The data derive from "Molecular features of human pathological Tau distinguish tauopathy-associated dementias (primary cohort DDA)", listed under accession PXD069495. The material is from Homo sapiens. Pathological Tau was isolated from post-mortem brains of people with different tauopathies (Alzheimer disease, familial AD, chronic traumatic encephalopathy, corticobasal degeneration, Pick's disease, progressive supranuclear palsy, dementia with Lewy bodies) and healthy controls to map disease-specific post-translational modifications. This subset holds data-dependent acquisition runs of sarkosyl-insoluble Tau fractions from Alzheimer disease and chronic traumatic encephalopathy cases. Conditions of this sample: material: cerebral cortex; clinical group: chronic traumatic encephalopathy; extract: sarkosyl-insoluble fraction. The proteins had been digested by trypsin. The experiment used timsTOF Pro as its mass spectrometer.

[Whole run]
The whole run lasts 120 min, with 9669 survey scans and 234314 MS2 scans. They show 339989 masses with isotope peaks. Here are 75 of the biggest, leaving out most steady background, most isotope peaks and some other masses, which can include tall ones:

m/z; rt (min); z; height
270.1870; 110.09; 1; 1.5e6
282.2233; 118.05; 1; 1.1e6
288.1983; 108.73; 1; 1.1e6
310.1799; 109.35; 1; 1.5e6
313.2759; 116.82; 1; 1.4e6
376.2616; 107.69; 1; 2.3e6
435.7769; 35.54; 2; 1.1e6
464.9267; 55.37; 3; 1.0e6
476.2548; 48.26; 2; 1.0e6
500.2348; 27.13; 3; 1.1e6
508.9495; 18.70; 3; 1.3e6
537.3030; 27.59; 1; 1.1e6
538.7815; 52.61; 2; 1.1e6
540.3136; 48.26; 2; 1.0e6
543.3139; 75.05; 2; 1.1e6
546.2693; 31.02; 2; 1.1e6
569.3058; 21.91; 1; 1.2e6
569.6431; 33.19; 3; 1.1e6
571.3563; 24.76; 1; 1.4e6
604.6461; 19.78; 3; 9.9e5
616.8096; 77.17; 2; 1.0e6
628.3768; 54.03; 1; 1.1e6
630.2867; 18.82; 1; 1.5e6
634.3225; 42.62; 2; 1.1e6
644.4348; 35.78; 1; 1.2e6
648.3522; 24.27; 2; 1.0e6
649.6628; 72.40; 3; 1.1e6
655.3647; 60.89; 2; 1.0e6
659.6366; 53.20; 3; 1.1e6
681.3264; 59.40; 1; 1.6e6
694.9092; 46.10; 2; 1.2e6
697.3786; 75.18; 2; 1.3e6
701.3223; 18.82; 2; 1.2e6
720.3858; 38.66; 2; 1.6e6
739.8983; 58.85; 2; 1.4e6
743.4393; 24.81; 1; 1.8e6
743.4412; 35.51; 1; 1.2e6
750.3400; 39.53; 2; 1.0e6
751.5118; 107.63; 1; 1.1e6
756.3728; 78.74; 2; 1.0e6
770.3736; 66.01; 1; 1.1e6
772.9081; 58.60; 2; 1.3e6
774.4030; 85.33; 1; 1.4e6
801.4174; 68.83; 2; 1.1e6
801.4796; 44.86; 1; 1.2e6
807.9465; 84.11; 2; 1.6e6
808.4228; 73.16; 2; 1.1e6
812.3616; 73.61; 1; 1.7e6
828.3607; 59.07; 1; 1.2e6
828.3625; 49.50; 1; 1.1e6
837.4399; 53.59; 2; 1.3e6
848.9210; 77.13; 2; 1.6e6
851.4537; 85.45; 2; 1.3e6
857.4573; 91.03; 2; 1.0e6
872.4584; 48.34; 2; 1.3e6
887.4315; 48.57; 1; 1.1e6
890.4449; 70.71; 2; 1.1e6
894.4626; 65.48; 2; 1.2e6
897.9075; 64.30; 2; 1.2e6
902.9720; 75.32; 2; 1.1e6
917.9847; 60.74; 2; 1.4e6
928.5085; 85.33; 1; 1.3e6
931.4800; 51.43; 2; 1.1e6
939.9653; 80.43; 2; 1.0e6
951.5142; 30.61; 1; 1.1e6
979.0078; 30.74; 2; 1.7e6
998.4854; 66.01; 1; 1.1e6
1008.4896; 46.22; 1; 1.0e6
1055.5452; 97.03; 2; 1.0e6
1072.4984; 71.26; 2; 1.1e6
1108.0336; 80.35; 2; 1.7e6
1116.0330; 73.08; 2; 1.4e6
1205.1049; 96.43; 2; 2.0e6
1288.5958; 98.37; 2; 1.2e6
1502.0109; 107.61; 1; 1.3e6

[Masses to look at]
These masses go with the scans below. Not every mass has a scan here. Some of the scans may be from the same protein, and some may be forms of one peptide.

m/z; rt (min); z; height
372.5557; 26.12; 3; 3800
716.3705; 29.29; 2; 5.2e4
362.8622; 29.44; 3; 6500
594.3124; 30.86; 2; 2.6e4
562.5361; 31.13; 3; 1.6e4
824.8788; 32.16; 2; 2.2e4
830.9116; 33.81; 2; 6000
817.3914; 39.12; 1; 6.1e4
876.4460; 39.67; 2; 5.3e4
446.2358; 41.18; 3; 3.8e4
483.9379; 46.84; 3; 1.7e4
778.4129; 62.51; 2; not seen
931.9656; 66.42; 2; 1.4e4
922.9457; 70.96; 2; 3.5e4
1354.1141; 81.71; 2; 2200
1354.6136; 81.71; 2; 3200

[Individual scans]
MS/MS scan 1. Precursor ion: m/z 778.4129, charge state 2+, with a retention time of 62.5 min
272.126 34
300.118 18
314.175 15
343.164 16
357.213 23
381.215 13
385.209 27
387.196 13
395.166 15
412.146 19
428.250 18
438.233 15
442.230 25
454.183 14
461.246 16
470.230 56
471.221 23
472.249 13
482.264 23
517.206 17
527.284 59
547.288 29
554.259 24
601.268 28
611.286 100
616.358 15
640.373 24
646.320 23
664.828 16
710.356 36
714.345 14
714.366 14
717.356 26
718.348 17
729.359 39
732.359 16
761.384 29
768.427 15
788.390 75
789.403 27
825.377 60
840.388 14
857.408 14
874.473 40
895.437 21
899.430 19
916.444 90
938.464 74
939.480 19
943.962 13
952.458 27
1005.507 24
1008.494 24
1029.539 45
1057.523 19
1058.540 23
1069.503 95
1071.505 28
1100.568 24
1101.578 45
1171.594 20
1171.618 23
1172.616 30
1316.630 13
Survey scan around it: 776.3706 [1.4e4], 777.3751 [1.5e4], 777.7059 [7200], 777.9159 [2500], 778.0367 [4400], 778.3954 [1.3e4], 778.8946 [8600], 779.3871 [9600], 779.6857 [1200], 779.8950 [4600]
Potential peptides:
* AEALAALQAANEDLR, very high
Assigned peaks:
272.126 34 b3
300.118 18 ?
314.175 15 int EAL
343.164 16 ?
357.213 23 a4
381.215 13 ?
385.209 27 b4
387.196 13 ?
395.166 15 ?
412.146 19 ?
428.250 18 ?
438.233 15 b5-H2O
442.230 25 ?
454.183 14 ?
461.246 16 ?
470.230 56 ?
471.221 23 ?
472.249 13 ?
482.264 23 ?
517.206 17 ?
527.284 59 b6
547.288 29 ?
554.259 24 ?
601.268 28 ?
611.286 100 ?
616.358 15 ?
640.373 24 b7
646.320 23 y5
664.828 16 ?
710.356 36 ?
714.345 14 ?
714.366 14 ?
717.356 26 y6
718.348 17 ?
729.359 39 ?
732.359 16 ?
761.384 29 ?
768.427 15 b8
788.390 75 y7
789.403 27 ?
825.377 60 ?
840.388 14 ?
857.408 14 ?
874.473 40 ?
895.437 21 ?
899.430 19 y8-NH3
916.444 90 y8
938.464 74 ?
939.480 19 ?
943.962 13 ?
952.458 27 ?
1005.507 24 ?
1008.494 24 ?
1029.539 45 y9
1057.523 19 ?
1058.540 23 ?
1069.503 95 ?
1071.505 28 ?
1100.568 24 y10
1101.578 45 ?
1171.594 20 ?
1171.618 23 y11
1172.616 30 y11 13C
1316.630 13 ?

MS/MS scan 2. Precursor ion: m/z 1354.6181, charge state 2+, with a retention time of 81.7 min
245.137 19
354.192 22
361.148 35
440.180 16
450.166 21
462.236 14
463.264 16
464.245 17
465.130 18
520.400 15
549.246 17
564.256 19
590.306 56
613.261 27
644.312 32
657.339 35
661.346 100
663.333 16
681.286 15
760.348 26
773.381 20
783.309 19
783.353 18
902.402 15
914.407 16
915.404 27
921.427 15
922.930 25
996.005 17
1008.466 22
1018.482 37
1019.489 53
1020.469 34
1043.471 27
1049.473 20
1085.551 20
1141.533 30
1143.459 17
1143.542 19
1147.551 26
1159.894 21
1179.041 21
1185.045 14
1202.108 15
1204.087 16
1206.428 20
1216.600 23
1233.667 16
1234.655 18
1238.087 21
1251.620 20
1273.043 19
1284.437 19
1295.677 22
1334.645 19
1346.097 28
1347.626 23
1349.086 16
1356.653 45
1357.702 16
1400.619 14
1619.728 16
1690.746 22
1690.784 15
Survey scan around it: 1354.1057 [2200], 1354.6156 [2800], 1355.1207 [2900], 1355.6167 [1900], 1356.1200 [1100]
Potential peptides:
* FGFSSC[Propionamide]TLQVEQYQPEMAQC[Propionamide]LR at M+1, very low
* FGFSSC[Propionamide]TLQVEQYQ[Deamidated]PEMAQC[Propionamide]LR, very low
* FGFSSC[Propionamide]TLQVEQ[Deamidated]YQPEMAQC[Propionamide]LR, very low
Assigned peaks, assuming the first:
245.137 19 ?
354.192 22 ?
361.148 35 ?
440.180 16 ?
450.166 21 int SSC[Propionamide]T
462.236 14 ?
463.264 16 ?
464.245 17 ?
465.130 18 ?
520.400 15 ?
549.246 17 ?
564.256 19 ?
590.306 56 y4
613.261 27 ?
644.312 32 y5-NH3
657.339 35 ?
661.346 100 y5
663.333 16 ?
681.286 15 ?
760.348 26 ?
773.381 20 ?
783.309 19 b7-H2O
783.353 18 ?
902.402 15 ?
914.407 16 b8
915.404 27 b8 13C
921.427 15 y7
922.930 25 ?
996.005 17 ?
1008.466 22 ?
1018.482 37 y8
1019.489 53 y8 13C
1020.469 34 ?
1043.471 27 ?
1049.473 20 ?
1085.551 20 ?
1141.533 30 b10
1143.459 17 ?
1143.542 19 ?
1147.551 26 ?
1159.894 21 ?
1179.041 21 ?
1185.045 14 ?
1202.108 15 ?
1204.087 16 ?
1206.428 20 ?
1216.600 23 ?
1233.667 16 ?
1234.655 18 ?
1238.087 21 ?
1251.620 20 ?
1273.043 19 ?
1284.437 19 ?
1295.677 22 ?
1334.645 19 ?
1346.097 28 ?
1347.626 23 ?
1349.086 16 ?
1356.653 45 ?
1357.702 16 ?
1400.619 14 ?
1619.728 16 ?
1690.746 22 ?
1690.784 15 ?

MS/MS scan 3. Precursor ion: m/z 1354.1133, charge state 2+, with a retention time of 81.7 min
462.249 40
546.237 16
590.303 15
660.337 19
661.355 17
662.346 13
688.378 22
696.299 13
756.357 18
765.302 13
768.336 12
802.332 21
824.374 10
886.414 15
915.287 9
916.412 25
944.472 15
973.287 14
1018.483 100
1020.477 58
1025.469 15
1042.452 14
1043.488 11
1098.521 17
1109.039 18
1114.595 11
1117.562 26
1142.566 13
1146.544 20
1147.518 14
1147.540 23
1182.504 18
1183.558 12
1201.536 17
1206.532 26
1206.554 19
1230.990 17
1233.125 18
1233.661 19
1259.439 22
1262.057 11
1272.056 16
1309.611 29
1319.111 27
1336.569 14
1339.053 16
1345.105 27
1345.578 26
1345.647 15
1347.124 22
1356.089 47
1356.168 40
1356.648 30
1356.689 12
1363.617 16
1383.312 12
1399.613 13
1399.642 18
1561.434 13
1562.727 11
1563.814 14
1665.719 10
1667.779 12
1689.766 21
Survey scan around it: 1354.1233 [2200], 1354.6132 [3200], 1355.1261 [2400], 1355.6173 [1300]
Potential peptides:
* FGFSSC[Propionamide]TLQVEQYQPEMAQC[Propionamide]LR, high
Assigned peaks:
462.249 40 y3
546.237 16 ?
590.303 15 y4
660.337 19 ?
661.355 17 y5
662.346 13 ?
688.378 22 ?
696.299 13 ?
756.357 18 ?
765.302 13 ?
768.336 12 ?
802.332 21 ?
824.374 10 y13-H2O^2+
886.414 15 ?
915.287 9 ?
916.412 25 ?
944.472 15 ?
973.287 14 ?
1018.483 100 y8
1020.477 58 ?
1025.469 15 ?
1042.452 14 b9
1043.488 11 ?
1098.521 17 ?
1109.039 18 ?
1114.595 11 ?
1117.562 26 ?
1142.566 13 ?
1146.544 20 y9
1147.518 14 ?
1147.540 23 y9 13C
1182.504 18 ?
1183.558 12 ?
1201.536 17 ?
1206.532 26 ?
1206.554 19 ?
1230.990 17 ?
1233.125 18 ?
1233.661 19 ?
1259.439 22 ?
1262.057 11 ?
1272.056 16 y21-NH3^2+
1309.611 29 y10
1319.111 27 ?
1336.569 14 ?
1339.053 16 ?
1345.105 27 prec-H2O^2+
1345.578 26 ?
1345.647 15 ?
1347.124 22 ?
1356.089 47 ?
1356.168 40 ?
1356.648 30 ?
1356.689 12 ?
1363.617 16 ?
1383.312 12 ?
1399.613 13 ?
1399.642 18 ?
1561.434 13 ?
1562.727 11 ?
1563.814 14 ?
1665.719 10 ?
1667.779 12 ?
1689.766 21 b14

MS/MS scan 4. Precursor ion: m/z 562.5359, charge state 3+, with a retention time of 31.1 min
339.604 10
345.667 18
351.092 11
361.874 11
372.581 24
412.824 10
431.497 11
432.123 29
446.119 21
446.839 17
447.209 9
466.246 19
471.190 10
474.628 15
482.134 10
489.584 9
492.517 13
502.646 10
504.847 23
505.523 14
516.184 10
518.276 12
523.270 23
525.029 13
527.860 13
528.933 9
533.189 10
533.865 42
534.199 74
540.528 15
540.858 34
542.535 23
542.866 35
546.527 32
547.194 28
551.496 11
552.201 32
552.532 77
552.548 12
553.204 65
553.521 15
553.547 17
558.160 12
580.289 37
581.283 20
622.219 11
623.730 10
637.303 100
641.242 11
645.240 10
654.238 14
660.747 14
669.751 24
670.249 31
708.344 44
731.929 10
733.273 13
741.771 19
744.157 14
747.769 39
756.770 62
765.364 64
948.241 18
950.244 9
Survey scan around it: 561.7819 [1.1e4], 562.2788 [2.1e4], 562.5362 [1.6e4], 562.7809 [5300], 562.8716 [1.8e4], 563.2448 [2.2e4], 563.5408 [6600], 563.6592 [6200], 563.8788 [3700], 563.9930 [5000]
Potential peptides: no reliable match

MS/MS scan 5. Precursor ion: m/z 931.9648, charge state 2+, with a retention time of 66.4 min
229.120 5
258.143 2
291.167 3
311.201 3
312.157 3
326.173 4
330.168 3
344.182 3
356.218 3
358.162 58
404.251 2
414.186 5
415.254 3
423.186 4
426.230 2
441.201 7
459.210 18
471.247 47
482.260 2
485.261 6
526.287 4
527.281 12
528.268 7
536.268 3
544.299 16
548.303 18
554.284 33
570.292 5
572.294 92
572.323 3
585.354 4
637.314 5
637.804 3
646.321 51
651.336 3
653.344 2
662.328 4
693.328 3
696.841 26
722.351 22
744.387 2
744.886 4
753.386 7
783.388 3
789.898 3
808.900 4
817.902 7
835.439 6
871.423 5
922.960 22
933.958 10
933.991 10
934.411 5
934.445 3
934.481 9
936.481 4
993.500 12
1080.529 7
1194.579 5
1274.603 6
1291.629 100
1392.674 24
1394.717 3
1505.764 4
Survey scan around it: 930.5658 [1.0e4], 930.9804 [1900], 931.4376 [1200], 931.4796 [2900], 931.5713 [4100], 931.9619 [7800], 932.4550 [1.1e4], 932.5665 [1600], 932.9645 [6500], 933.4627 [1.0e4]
Potential peptides:
* DLELTPNSGTLC[Propionamide]GSLSGK, very high
Assigned peaks:
229.120 5 b2
258.143 2 int GSL
291.167 3 y3
311.201 3 ?
312.157 3 ?
326.173 4 int ELT-H2O
330.168 3 a3
344.182 3 int ELT
356.218 3 int LEL
358.162 58 b3
404.251 2 y4
414.186 5 ?
415.254 3 ?
423.186 4 ?
426.230 2 ?
441.201 7 ?
459.210 18 ?
471.247 47 b4
482.260 2 ?
485.261 6 ?
526.287 4 ?
527.281 12 ?
528.268 7 ?
536.268 3 ?
544.299 16 a5
548.303 18 y6
554.284 33 b5-H2O
570.292 5 int PNSGTL
572.294 92 b5
572.323 3 ?
585.354 4 ?
637.314 5 y13-H2O^2+
637.804 3 y13-NH3^2+
646.321 51 y13^2+
651.336 3 b6-H2O
653.344 2 ?
662.328 4 ?
693.328 3 ?
696.841 26 y14^2+
722.351 22 y7
744.387 2 y15-H2O^2+
744.886 4 y15-H2O^2+ 13C
753.386 7 y15^2+
783.388 3 b7
789.898 3 ?
808.900 4 y16-H2O^2+
817.902 7 y16^2+
835.439 6 y8
871.423 5 ?
922.960 22 prec-H2O^2+
933.958 10 ?
933.991 10 ?
934.411 5 ?
934.445 3 ?
934.481 9 ?
936.481 4 y9
993.500 12 y10
1080.529 7 y11
1194.579 5 y12
1274.603 6 y13-NH3
1291.629 100 y13
1392.674 24 y14
1394.717 3 ?
1505.764 4 y15

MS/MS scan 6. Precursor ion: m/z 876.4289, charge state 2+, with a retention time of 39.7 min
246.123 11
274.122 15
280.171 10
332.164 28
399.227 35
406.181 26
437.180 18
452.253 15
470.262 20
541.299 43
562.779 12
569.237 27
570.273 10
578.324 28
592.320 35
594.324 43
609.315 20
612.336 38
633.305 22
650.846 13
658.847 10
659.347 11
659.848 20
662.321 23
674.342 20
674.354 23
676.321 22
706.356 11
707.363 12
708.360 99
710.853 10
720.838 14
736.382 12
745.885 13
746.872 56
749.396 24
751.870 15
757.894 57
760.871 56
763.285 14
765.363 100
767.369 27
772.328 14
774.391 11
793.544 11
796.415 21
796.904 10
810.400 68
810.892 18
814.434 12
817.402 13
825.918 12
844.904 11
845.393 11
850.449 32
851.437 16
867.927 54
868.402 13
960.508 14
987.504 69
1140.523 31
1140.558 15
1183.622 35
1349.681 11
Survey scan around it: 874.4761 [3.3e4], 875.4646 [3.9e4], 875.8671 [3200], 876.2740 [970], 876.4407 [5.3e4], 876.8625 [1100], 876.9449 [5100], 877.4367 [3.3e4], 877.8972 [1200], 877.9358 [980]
Potential peptides:
* TPLSAAAHTHPVYC[Propionamide]VN, very high
Assigned peaks:
246.123 11 ?
274.122 15 int C[Propionamide]V
280.171 10 ?
332.164 28 ?
399.227 35 b4
406.181 26 y3
437.180 18 ?
452.253 15 b5-H2O
470.262 20 b5
541.299 43 b6
562.779 12 ?
569.237 27 y4
570.273 10 ?
578.324 28 ?
592.320 35 b12^2+
594.324 43 b7-H2O
609.315 20 ?
612.336 38 b7
633.305 22 int PVYC[Propionamide]V
650.846 13 ?
658.847 10 ?
659.347 11 ?
659.848 20 ?
662.321 23 ?
674.342 20 ?
674.354 23 ?
676.321 22 ?
706.356 11 ?
707.363 12 ?
708.360 99 ?
710.853 10 ?
720.838 14 y13^2+
736.382 12 ?
745.885 13 ?
746.872 56 ?
749.396 24 b8
751.870 15 b14-H2O^2+
757.894 57 ?
760.871 56 b14^2+
763.285 14 ?
765.363 100 y6
767.369 27 ?
772.328 14 ?
774.391 11 ?
793.544 11 ?
796.415 21 ?
796.904 10 ?
810.400 68 b15^2+
810.892 18 ?
814.434 12 ?
817.402 13 y15-NH3^2+
825.918 12 y15^2+
844.904 11 ?
845.393 11 ?
850.449 32 b9
851.437 16 ?
867.927 54 prec-NH3^2+
868.402 13 ?
960.508 14 ?
987.504 69 b10
1140.523 31 y9
1140.558 15 ?
1183.622 35 b12
1349.681 11 ?

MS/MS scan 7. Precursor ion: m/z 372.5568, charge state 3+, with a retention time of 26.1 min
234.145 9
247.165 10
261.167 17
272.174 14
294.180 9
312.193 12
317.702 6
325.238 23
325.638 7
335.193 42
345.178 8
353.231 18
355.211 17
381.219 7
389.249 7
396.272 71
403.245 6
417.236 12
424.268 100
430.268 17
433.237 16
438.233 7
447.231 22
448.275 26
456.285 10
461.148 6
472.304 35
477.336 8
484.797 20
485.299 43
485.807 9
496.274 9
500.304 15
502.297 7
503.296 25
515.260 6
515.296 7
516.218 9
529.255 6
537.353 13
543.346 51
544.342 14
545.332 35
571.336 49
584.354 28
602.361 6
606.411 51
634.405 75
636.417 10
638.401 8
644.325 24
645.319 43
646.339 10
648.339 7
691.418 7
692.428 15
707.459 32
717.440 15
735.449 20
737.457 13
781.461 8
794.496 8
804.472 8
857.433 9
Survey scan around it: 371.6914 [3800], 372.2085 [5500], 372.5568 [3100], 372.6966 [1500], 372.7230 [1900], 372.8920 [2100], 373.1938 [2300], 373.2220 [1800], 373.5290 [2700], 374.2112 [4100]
Potential peptides:
* FPR[Dimethyl]AAPLTSK, high
Assigned peaks:
234.145 9 y2
247.165 10 ?
261.167 17 ?
272.174 14 ?
294.180 9 ?
312.193 12 ?
317.702 6 ?
325.238 23 ?
325.638 7 ?
335.193 42 y3
345.178 8 ?
353.231 18 ?
355.211 17 ?
381.219 7 ?
389.249 7 ?
396.272 71 ?
403.245 6 ?
417.236 12 ?
424.268 100 ?
430.268 17 y4-H2O
433.237 16 ?
438.233 7 ?
447.231 22 ?
448.275 26 y4
456.285 10 ?
461.148 6 ?
472.304 35 a4
477.336 8 ?
484.797 20 y9^2+
485.299 43 ?
485.807 9 ?
496.274 9 ?
500.304 15 b4
502.297 7 ?
503.296 25 ?
515.260 6 ?
515.296 7 ?
516.218 9 ?
529.255 6 ?
537.353 13 ?
543.346 51 ?
544.342 14 ?
545.332 35 y5
571.336 49 b5
584.354 28 ?
602.361 6 ?
606.411 51 ?
634.405 75 ?
636.417 10 ?
638.401 8 ?
644.325 24 ?
645.319 43 ?
646.339 10 ?
648.339 7 ?
691.418 7 ?
692.428 15 ?
707.459 32 ?
717.440 15 ?
735.449 20 ?
737.457 13 ?
781.461 8 b7
794.496 8 ?
804.472 8 ?
857.433 9 ?

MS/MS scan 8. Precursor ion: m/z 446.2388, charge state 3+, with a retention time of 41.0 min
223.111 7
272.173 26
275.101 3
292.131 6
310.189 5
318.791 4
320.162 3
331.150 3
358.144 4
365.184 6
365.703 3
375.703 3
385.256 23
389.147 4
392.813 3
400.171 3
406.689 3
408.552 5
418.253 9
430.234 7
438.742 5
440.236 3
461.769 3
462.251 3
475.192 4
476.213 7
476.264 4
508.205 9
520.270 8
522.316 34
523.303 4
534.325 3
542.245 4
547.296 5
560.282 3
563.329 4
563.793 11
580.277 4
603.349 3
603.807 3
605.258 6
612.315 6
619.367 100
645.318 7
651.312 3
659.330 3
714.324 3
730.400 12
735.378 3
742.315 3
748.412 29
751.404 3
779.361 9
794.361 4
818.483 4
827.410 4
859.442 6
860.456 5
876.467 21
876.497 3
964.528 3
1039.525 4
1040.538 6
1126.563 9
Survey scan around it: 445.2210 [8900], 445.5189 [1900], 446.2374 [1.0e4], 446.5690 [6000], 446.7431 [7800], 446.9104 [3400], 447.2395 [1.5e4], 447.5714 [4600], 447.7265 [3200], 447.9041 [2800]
Potential peptides:
* LPSYQEPHLPR, very high
Assigned peaks:
223.111 7 ?
272.173 26 y2
275.101 3 ?
292.131 6 int YQ
310.189 5 y5^2+
318.791 4 ?
320.162 3 ?
331.150 3 ?
358.144 4 ?
365.184 6 ?
365.703 3 y6-H2O^2+
375.703 3 ?
385.256 23 y3
389.147 4 ?
392.813 3 ?
400.171 3 ?
406.689 3 ?
408.552 5 ?
418.253 9 ?
430.234 7 ?
438.742 5 y7^2+
440.236 3 prec-H2O^3+
461.769 3 ?
462.251 3 ?
475.192 4 ?
476.213 7 int PSYQ
476.264 4 ?
508.205 9 int SYQE
520.270 8 y8^2+
522.316 34 y4
523.303 4 ?
534.325 3 ?
542.245 4 ?
547.296 5 ?
560.282 3 ?
563.329 4 ?
563.793 11 y9^2+
580.277 4 ?
603.349 3 ?
603.807 3 y10-NH3^2+
605.258 6 int PSYQE
612.315 6 y10^2+
619.367 100 y5
645.318 7 ?
651.312 3 ?
659.330 3 ?
714.324 3 ?
730.400 12 y6-H2O
735.378 3 ?
742.315 3 ?
748.412 29 y6
751.404 3 ?
779.361 9 ?
794.361 4 ?
818.483 4 ?
827.410 4 ?
859.442 6 y7-NH3
860.456 5 ?
876.467 21 y7
876.497 3 ?
964.528 3 ?
1039.525 4 y8
1040.538 6 ?
1126.563 9 y9

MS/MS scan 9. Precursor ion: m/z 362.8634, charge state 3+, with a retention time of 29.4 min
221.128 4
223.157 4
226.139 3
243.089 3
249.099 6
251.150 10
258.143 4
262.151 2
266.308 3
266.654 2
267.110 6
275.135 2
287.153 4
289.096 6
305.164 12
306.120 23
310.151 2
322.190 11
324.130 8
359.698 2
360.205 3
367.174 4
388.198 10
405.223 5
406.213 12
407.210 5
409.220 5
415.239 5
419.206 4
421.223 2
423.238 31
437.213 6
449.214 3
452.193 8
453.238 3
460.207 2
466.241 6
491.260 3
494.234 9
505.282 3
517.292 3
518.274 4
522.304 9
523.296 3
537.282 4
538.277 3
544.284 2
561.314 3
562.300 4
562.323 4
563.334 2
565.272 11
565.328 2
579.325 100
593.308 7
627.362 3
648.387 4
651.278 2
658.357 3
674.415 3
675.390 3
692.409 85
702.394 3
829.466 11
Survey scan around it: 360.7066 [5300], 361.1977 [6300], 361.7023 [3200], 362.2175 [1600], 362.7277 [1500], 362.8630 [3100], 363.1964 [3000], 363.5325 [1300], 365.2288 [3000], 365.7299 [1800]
Potential peptides:
* AGEHLGVTFR, very high
Assigned peaks:
221.128 4 ?
223.157 4 int HL-CO
226.139 3 ?
243.089 3 ?
249.099 6 int EH-H2O
251.150 10 int HL
258.143 4 int GVT
262.151 2 ?
266.308 3 ?
266.654 2 ?
267.110 6 int EH
275.135 2 ?
287.153 4 ?
289.096 6 ?
305.164 12 y2-NH3
306.120 23 int GEH-H2O
310.151 2 ?
322.190 11 y2
324.130 8 int GEH
359.698 2 ?
360.205 3 ?
367.174 4 ?
388.198 10 ?
405.223 5 y3-H2O
406.213 12 y3-NH3
407.210 5 ?
409.220 5 ?
415.239 5 y7^2+
419.206 4 ?
421.223 2 ?
423.238 31 y3
437.213 6 int GEHL
449.214 3 ?
452.193 8 ?
453.238 3 ?
460.207 2 ?
466.241 6 ?
491.260 3 ?
494.234 9 ?
505.282 3 y4-NH3
517.292 3 ?
518.274 4 ?
522.304 9 y4
523.296 3 ?
537.282 4 a6
538.277 3 ?
544.284 2 ?
561.314 3 y5-H2O
562.300 4 y5-NH3
562.323 4 ?
563.334 2 ?
565.272 11 b6
565.328 2 ?
579.325 100 y5
593.308 7 ?
627.362 3 ?
648.387 4 ?
651.278 2 ?
658.357 3 ?
674.415 3 ?
675.390 3 y6-NH3
692.409 85 y6
702.394 3 ?
829.466 11 y7

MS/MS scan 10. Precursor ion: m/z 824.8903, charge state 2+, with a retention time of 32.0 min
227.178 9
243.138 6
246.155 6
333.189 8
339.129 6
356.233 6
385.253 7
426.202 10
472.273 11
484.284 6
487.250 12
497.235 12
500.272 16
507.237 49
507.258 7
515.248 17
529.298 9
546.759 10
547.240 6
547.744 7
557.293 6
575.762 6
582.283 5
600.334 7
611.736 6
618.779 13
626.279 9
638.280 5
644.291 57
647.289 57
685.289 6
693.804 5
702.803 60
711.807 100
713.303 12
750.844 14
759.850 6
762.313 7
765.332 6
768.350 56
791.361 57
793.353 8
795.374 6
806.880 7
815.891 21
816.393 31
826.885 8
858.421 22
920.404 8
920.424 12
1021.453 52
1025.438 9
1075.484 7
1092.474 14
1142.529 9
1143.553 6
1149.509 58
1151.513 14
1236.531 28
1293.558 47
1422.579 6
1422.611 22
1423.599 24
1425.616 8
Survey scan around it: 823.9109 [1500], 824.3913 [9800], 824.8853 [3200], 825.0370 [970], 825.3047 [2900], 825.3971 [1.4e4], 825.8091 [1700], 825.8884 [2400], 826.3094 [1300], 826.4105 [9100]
Potential peptides:
* ILEGSGATEFHC[Propionamide]SAR, very high
Assigned peaks:
227.178 9 b2
243.138 6 ?
246.155 6 y2
333.189 8 y3
339.129 6 ?
356.233 6 ?
385.253 7 ?
426.202 10 ?
472.273 11 ?
484.284 6 ?
487.250 12 ?
497.235 12 ?
500.272 16 b5
507.237 49 y4
507.258 7 ?
515.248 17 ?
529.298 9 a6
546.759 10 y9^2+
547.240 6 ?
547.744 7 ?
557.293 6 b6
575.762 6 ?
582.283 5 ?
600.334 7 ?
611.736 6 ?
618.779 13 y11^2+
626.279 9 y5-H2O
638.280 5 y12-H2O^2+
644.291 57 y5
647.289 57 y12^2+
685.289 6 ?
693.804 5 ?
702.803 60 y13-H2O^2+
711.807 100 y13^2+
713.303 12 ?
750.844 14 ?
759.850 6 y14-NH3^2+
762.313 7 ?
765.332 6 ?
768.350 56 y14^2+
791.361 57 y6
793.353 8 ?
795.374 6 ?
806.880 7 ?
815.891 21 prec-H2O^2+
816.393 31 prec-NH3^2+
826.885 8 ?
858.421 22 b9
920.404 8 y7
920.424 12 ?
1021.453 52 y8
1025.438 9 ?
1075.484 7 y9-NH3
1092.474 14 y9
1142.529 9 b11
1143.553 6 ?
1149.509 58 y10
1151.513 14 ?
1236.531 28 y11
1293.558 47 y12
1422.579 6 ?
1422.611 22 y13
1423.599 24 ?
1425.616 8 ?

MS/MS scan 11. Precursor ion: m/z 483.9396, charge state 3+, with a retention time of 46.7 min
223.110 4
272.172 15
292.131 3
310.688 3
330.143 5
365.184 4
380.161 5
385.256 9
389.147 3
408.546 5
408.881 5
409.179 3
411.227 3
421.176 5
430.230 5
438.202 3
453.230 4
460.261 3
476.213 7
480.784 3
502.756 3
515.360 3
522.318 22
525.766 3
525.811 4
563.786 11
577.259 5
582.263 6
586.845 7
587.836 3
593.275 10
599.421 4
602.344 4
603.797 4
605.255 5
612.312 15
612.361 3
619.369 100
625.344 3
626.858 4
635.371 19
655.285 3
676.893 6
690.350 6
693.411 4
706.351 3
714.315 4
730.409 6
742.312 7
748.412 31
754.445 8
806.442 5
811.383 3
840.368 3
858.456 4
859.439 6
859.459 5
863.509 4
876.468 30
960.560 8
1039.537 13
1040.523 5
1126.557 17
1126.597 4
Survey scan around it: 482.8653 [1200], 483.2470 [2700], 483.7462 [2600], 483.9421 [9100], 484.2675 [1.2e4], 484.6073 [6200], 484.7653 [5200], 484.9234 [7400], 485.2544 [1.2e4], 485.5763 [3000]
Relative to scan 8, the neutral mass is about 113.10 Da heavier. The peaks in common include scan 8's y4, y5, y6, y7, y8, y9, y9^2+ and y10^2+.
Potential peptides:
* ILPSYQEPHLPR, very high
Assigned peaks:
223.110 4 ?
272.172 15 y2
292.131 3 int YQ
310.688 3 ?
330.143 5 ?
365.184 4 ?
380.161 5 ?
385.256 9 y3
389.147 3 ?
408.546 5 y10^3+
408.881 5 y10^3+ 13C
409.179 3 ?
411.227 3 ?
421.176 5 ?
430.230 5 ?
438.202 3 ?
453.230 4 ?
460.261 3 ?
476.213 7 int PSYQ
480.784 3 ?
502.756 3 ?
515.360 3 ?
522.318 22 y4
525.766 3 ?
525.811 4 ?
563.786 11 y9^2+
577.259 5 ?
582.263 6 ?
586.845 7 ?
587.836 3 ?
593.275 10 ?
599.421 4 ?
602.344 4 y5-NH3
603.797 4 y10-NH3^2+
605.255 5 int PSYQE
612.312 15 y10^2+
612.361 3 ?
619.369 100 y5
625.344 3 ?
626.858 4 ?
635.371 19 ?
655.285 3 ?
676.893 6 ?
690.350 6 ?
693.411 4 ?
706.351 3 ?
714.315 4 ?
730.409 6 ?
742.312 7 ?
748.412 31 y6
754.445 8 ?
806.442 5 ?
811.383 3 ?
840.368 3 ?
858.456 4 y7-H2O
859.439 6 y7-NH3
859.459 5 ?
863.509 4 ?
876.468 30 y7
960.560 8 ?
1039.537 13 y8
1040.523 5 ?
1126.557 17 y9
1126.597 4 ?

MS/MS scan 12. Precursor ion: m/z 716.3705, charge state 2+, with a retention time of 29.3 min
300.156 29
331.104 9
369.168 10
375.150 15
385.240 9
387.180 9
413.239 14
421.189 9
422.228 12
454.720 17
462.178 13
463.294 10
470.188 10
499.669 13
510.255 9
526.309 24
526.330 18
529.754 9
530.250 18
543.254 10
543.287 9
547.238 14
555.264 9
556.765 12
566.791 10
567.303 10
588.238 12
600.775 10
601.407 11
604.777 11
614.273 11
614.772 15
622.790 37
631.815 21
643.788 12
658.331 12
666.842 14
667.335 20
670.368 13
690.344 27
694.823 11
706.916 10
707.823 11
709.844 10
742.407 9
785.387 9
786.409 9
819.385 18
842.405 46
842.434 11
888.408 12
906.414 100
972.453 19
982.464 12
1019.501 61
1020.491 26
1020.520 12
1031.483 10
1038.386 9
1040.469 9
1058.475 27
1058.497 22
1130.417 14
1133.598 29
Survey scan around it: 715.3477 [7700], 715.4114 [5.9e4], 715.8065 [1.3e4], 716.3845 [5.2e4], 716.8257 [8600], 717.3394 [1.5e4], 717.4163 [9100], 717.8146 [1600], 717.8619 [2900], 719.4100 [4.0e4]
Potential peptides:
* VAELLSEEEREK, very high
Assigned peaks:
300.156 29 b3
331.104 9 ?
369.168 10 ?
375.150 15 ?
385.240 9 ?
387.180 9 ?
413.239 14 b4
421.189 9 ?
422.228 12 ?
454.720 17 ?
462.178 13 ?
463.294 10 ?
470.188 10 ?
499.669 13 ?
510.255 9 y8^2+
526.309 24 ?
526.330 18 b5
529.754 9 ?
530.250 18 ?
543.254 10 ?
543.287 9 y4-H2O
547.238 14 ?
555.264 9 ?
556.765 12 ?
566.791 10 y9^2+
567.303 10 ?
588.238 12 ?
600.775 10 ?
601.407 11 ?
604.777 11 ?
614.273 11 ?
614.772 15 ?
622.790 37 ?
631.815 21 ?
643.788 12 ?
658.331 12 y11-NH3^2+
666.842 14 y11^2+
667.335 20 ?
670.368 13 ?
690.344 27 y5
694.823 11 ?
706.916 10 ?
707.823 11 ?
709.844 10 ?
742.407 9 b7
785.387 9 ?
786.409 9 ?
819.385 18 y6
842.405 46 ?
842.434 11 ?
888.408 12 y7-H2O
906.414 100 y7
972.453 19 ?
982.464 12 b9-H2O
1019.501 61 y8
1020.491 26 ?
1020.520 12 ?
1031.483 10 ?
1038.386 9 ?
1040.469 9 ?
1058.475 27 ?
1058.497 22 ?
1130.417 14 ?
1133.598 29 ?

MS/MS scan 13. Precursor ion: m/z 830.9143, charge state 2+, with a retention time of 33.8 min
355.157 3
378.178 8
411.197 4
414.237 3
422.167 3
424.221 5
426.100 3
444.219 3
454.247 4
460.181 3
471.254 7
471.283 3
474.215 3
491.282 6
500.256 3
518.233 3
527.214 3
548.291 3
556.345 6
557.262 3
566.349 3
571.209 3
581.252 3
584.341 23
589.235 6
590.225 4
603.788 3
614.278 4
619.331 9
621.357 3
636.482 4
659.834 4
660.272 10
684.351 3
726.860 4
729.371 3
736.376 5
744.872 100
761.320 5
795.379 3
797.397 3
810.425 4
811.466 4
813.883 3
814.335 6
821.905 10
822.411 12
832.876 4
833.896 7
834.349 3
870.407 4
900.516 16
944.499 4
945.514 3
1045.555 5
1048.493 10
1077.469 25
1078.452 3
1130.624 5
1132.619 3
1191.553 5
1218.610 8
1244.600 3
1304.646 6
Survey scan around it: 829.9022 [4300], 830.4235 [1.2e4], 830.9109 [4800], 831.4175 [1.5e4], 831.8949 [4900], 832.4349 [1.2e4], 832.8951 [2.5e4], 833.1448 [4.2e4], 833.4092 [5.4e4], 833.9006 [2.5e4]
Potential peptides:
* TAPSC[Propionamide]TEAPLQGSVTK, high
Assigned peaks:
355.157 3 ?
378.178 8 ?
411.197 4 ?
414.237 3 ?
422.167 3 ?
424.221 5 ?
426.100 3 ?
444.219 3 ?
454.247 4 ?
460.181 3 ?
471.254 7 ?
471.283 3 ?
474.215 3 ?
491.282 6 y5
500.256 3 ?
518.233 3 ?
527.214 3 ?
548.291 3 ?
556.345 6 ?
557.262 3 ?
566.349 3 ?
571.209 3 ?
581.252 3 ?
584.341 23 ?
589.235 6 ?
590.225 4 ?
603.788 3 ?
614.278 4 ?
619.331 9 y6
621.357 3 ?
636.482 4 ?
659.834 4 ?
660.272 10 ?
684.351 3 ?
726.860 4 ?
729.371 3 ?
736.376 5 ?
744.872 100 y14^2+
761.320 5 b7
795.379 3 ?
797.397 3 ?
810.425 4 ?
811.466 4 y8-H2O
813.883 3 ?
814.335 6 b8-H2O
821.905 10 prec-H2O^2+
822.411 12 prec-NH3^2+
832.876 4 ?
833.896 7 ?
834.349 3 ?
870.407 4 ?
900.516 16 y9
944.499 4 ?
945.514 3 ?
1045.555 5 ?
1048.493 10 ?
1077.469 25 ?
1078.452 3 ?
1130.624 5 y11
1132.619 3 ?
1191.553 5 ?
1218.610 8 ?
1244.600 3 ?
1304.646 6 y12

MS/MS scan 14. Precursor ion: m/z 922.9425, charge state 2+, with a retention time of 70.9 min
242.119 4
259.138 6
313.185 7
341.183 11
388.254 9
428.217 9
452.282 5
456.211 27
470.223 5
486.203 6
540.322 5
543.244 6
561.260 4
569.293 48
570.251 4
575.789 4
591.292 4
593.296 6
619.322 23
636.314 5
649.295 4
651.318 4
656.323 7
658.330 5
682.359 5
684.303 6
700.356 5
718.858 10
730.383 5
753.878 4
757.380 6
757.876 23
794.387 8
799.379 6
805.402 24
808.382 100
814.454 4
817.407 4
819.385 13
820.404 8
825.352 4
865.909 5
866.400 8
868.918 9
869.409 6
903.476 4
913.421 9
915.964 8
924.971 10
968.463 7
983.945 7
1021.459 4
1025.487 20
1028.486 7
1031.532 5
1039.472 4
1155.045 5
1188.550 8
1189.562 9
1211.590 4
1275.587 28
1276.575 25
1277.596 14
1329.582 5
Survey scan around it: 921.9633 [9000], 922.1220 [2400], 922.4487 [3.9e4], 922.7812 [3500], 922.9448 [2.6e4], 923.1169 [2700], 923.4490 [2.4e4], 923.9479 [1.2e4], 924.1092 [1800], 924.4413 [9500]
Potential peptides:
* AGYAFRQAYEPC[Propionamide]LER, very low
Assigned peaks:
242.119 4 ?
259.138 6 ?
313.185 7 ?
341.183 11 ?
388.254 9 ?
428.217 9 ?
452.282 5 ?
456.211 27 ?
470.223 5 ?
486.203 6 ?
540.322 5 ?
543.244 6 ?
561.260 4 ?
569.293 48 ?
570.251 4 ?
575.789 4 ?
591.292 4 y4
593.296 6 ?
619.322 23 ?
636.314 5 ?
649.295 4 ?
651.318 4 ?
656.323 7 ?
658.330 5 ?
682.359 5 ?
684.303 6 ?
700.356 5 ?
718.858 10 ?
730.383 5 ?
753.878 4 ?
757.380 6 ?
757.876 23 ?
794.387 8 b7
799.379 6 y6-H2O
805.402 24 ?
808.382 100 ?
814.454 4 ?
817.407 4 ?
819.385 13 ?
820.404 8 ?
825.352 4 ?
865.909 5 ?
866.400 8 ?
868.918 9 ?
869.409 6 ?
903.476 4 ?
913.421 9 ?
915.964 8 ?
924.971 10 ?
968.463 7 ?
983.945 7 ?
1021.459 4 ?
1025.487 20 ?
1028.486 7 b9
1031.532 5 ?
1039.472 4 ?
1155.045 5 ?
1188.550 8 ?
1189.562 9 ?
1211.590 4 ?
1275.587 28 ?
1276.575 25 ?
1277.596 14 ?
1329.582 5 ?

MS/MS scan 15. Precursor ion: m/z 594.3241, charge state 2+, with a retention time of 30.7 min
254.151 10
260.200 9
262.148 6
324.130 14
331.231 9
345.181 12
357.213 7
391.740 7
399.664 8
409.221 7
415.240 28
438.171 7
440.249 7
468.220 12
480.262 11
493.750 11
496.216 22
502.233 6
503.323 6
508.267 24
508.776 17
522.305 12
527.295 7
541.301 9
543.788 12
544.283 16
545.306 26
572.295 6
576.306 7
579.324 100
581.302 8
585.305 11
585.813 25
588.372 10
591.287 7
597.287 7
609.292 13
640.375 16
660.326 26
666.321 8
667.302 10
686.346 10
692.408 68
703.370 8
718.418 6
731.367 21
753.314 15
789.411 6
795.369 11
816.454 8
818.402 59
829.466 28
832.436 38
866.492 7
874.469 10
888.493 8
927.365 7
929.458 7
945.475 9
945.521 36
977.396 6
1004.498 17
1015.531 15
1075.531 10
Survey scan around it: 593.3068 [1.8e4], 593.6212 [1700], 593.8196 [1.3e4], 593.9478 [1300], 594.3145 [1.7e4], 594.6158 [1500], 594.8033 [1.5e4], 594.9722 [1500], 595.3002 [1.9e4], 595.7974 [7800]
Against scan 9, the neutral mass is about 101.07 Da heavier. Shared peaks include that scan's y4, y5, y6, y7 and y7^2+. Shifted by that mass: that scan's b6 to 666.321 (b7 here).
Potential peptides:
* TAGEHLGVTFR, high
Assigned peaks:
254.151 10 ?
260.200 9 ?
262.148 6 ?
324.130 14 int GEH
331.231 9 ?
345.181 12 ?
357.213 7 ?
391.740 7 ?
399.664 8 ?
409.221 7 ?
415.240 28 y7^2+
438.171 7 ?
440.249 7 ?
468.220 12 a5
480.262 11 ?
493.750 11 ?
496.216 22 b5
502.233 6 ?
503.323 6 ?
508.267 24 y9^2+
508.776 17 ?
522.305 12 y4
527.295 7 ?
541.301 9 ?
543.788 12 y10^2+
544.283 16 ?
545.306 26 ?
572.295 6 ?
576.306 7 ?
579.324 100 y5
581.302 8 a6
585.305 11 prec-H2O^2+
585.813 25 ?
588.372 10 ?
591.287 7 b6-H2O
597.287 7 ?
609.292 13 b6
640.375 16 ?
660.326 26 ?
666.321 8 b7
667.302 10 ?
686.346 10 ?
692.408 68 y6
703.370 8 ?
718.418 6 ?
731.367 21 ?
753.314 15 ?
789.411 6 ?
795.369 11 ?
816.454 8 ?
818.402 59 ?
829.466 28 y7
832.436 38 ?
866.492 7 ?
874.469 10 ?
888.493 8 ?
927.365 7 ?
929.458 7 ?
945.475 9 ?
945.521 36 ?
977.396 6 ?
1004.498 17 ?
1015.531 15 y9
1075.531 10 ?
Further peaks fit a co-eluting peptide: LASVSADAEVAR/2 at m/z 594.81, with y5 = 545.306, y6 = 660.326, y7 = 731.367, y8 = 818.402, y10 = 1004.498, y11 = 1075.531

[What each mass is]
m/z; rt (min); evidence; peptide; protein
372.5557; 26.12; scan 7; FPR[Dimethyl]AAPLTSK; CPEB3
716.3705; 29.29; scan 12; VAELLSEEEREK; JAKMIP3
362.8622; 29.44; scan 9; AGEHLGVTFR; MPP2
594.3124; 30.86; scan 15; TAGEHLGVTFR; MPP2
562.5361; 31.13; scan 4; unlabelled; -
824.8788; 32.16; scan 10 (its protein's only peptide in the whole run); ILEGSGATEFHC[Propionamide]SAR; CUTC (rests on one peptide)
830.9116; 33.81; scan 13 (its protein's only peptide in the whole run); TAPSC[Propionamide]TEAPLQGSVTK; MKRN1 (rests on one peptide)
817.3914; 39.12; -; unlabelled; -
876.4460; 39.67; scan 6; TPLSAAAHTHPVYC[Propionamide]VN; DYNC1I1 (or a close relative)
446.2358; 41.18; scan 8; LPSYQEPHLPR; MPP2
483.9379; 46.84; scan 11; ILPSYQEPHLPR; MPP2
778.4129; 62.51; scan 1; AEALAALQAANEDLR; JAKMIP3
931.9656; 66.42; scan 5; DLELTPNSGTLC[Propionamide]GSLSGK; MPP2
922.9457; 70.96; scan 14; AGYAFRQAYEPC[Propionamide]LER (only a guess); -
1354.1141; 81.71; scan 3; FGFSSC[Propionamide]TLQVEQYQPEMAQC[Propionamide]LR; SLC30A3
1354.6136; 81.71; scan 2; FGFSSC[Propionamide]TLQVEQYQPEMAQC[Propionamide]LR at M+1 (only a guess); SLC30A3, if the peptide is right

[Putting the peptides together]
- Scans 1 and 12: 2 peptides of Janus kinase and microtubule-interacting protein 3 (JAKMIP3, Q5VZ66). These scans cover residues 15-29 and 759-770 of its 844 residues.
- Scans 5, 8, 9, 11 and 15: 5 peptides of MAGUK p55 subfamily member 2 (MPP2, Q14168). These scans cover residues 170-180, 239-250 and 323-340 of its 576 residues.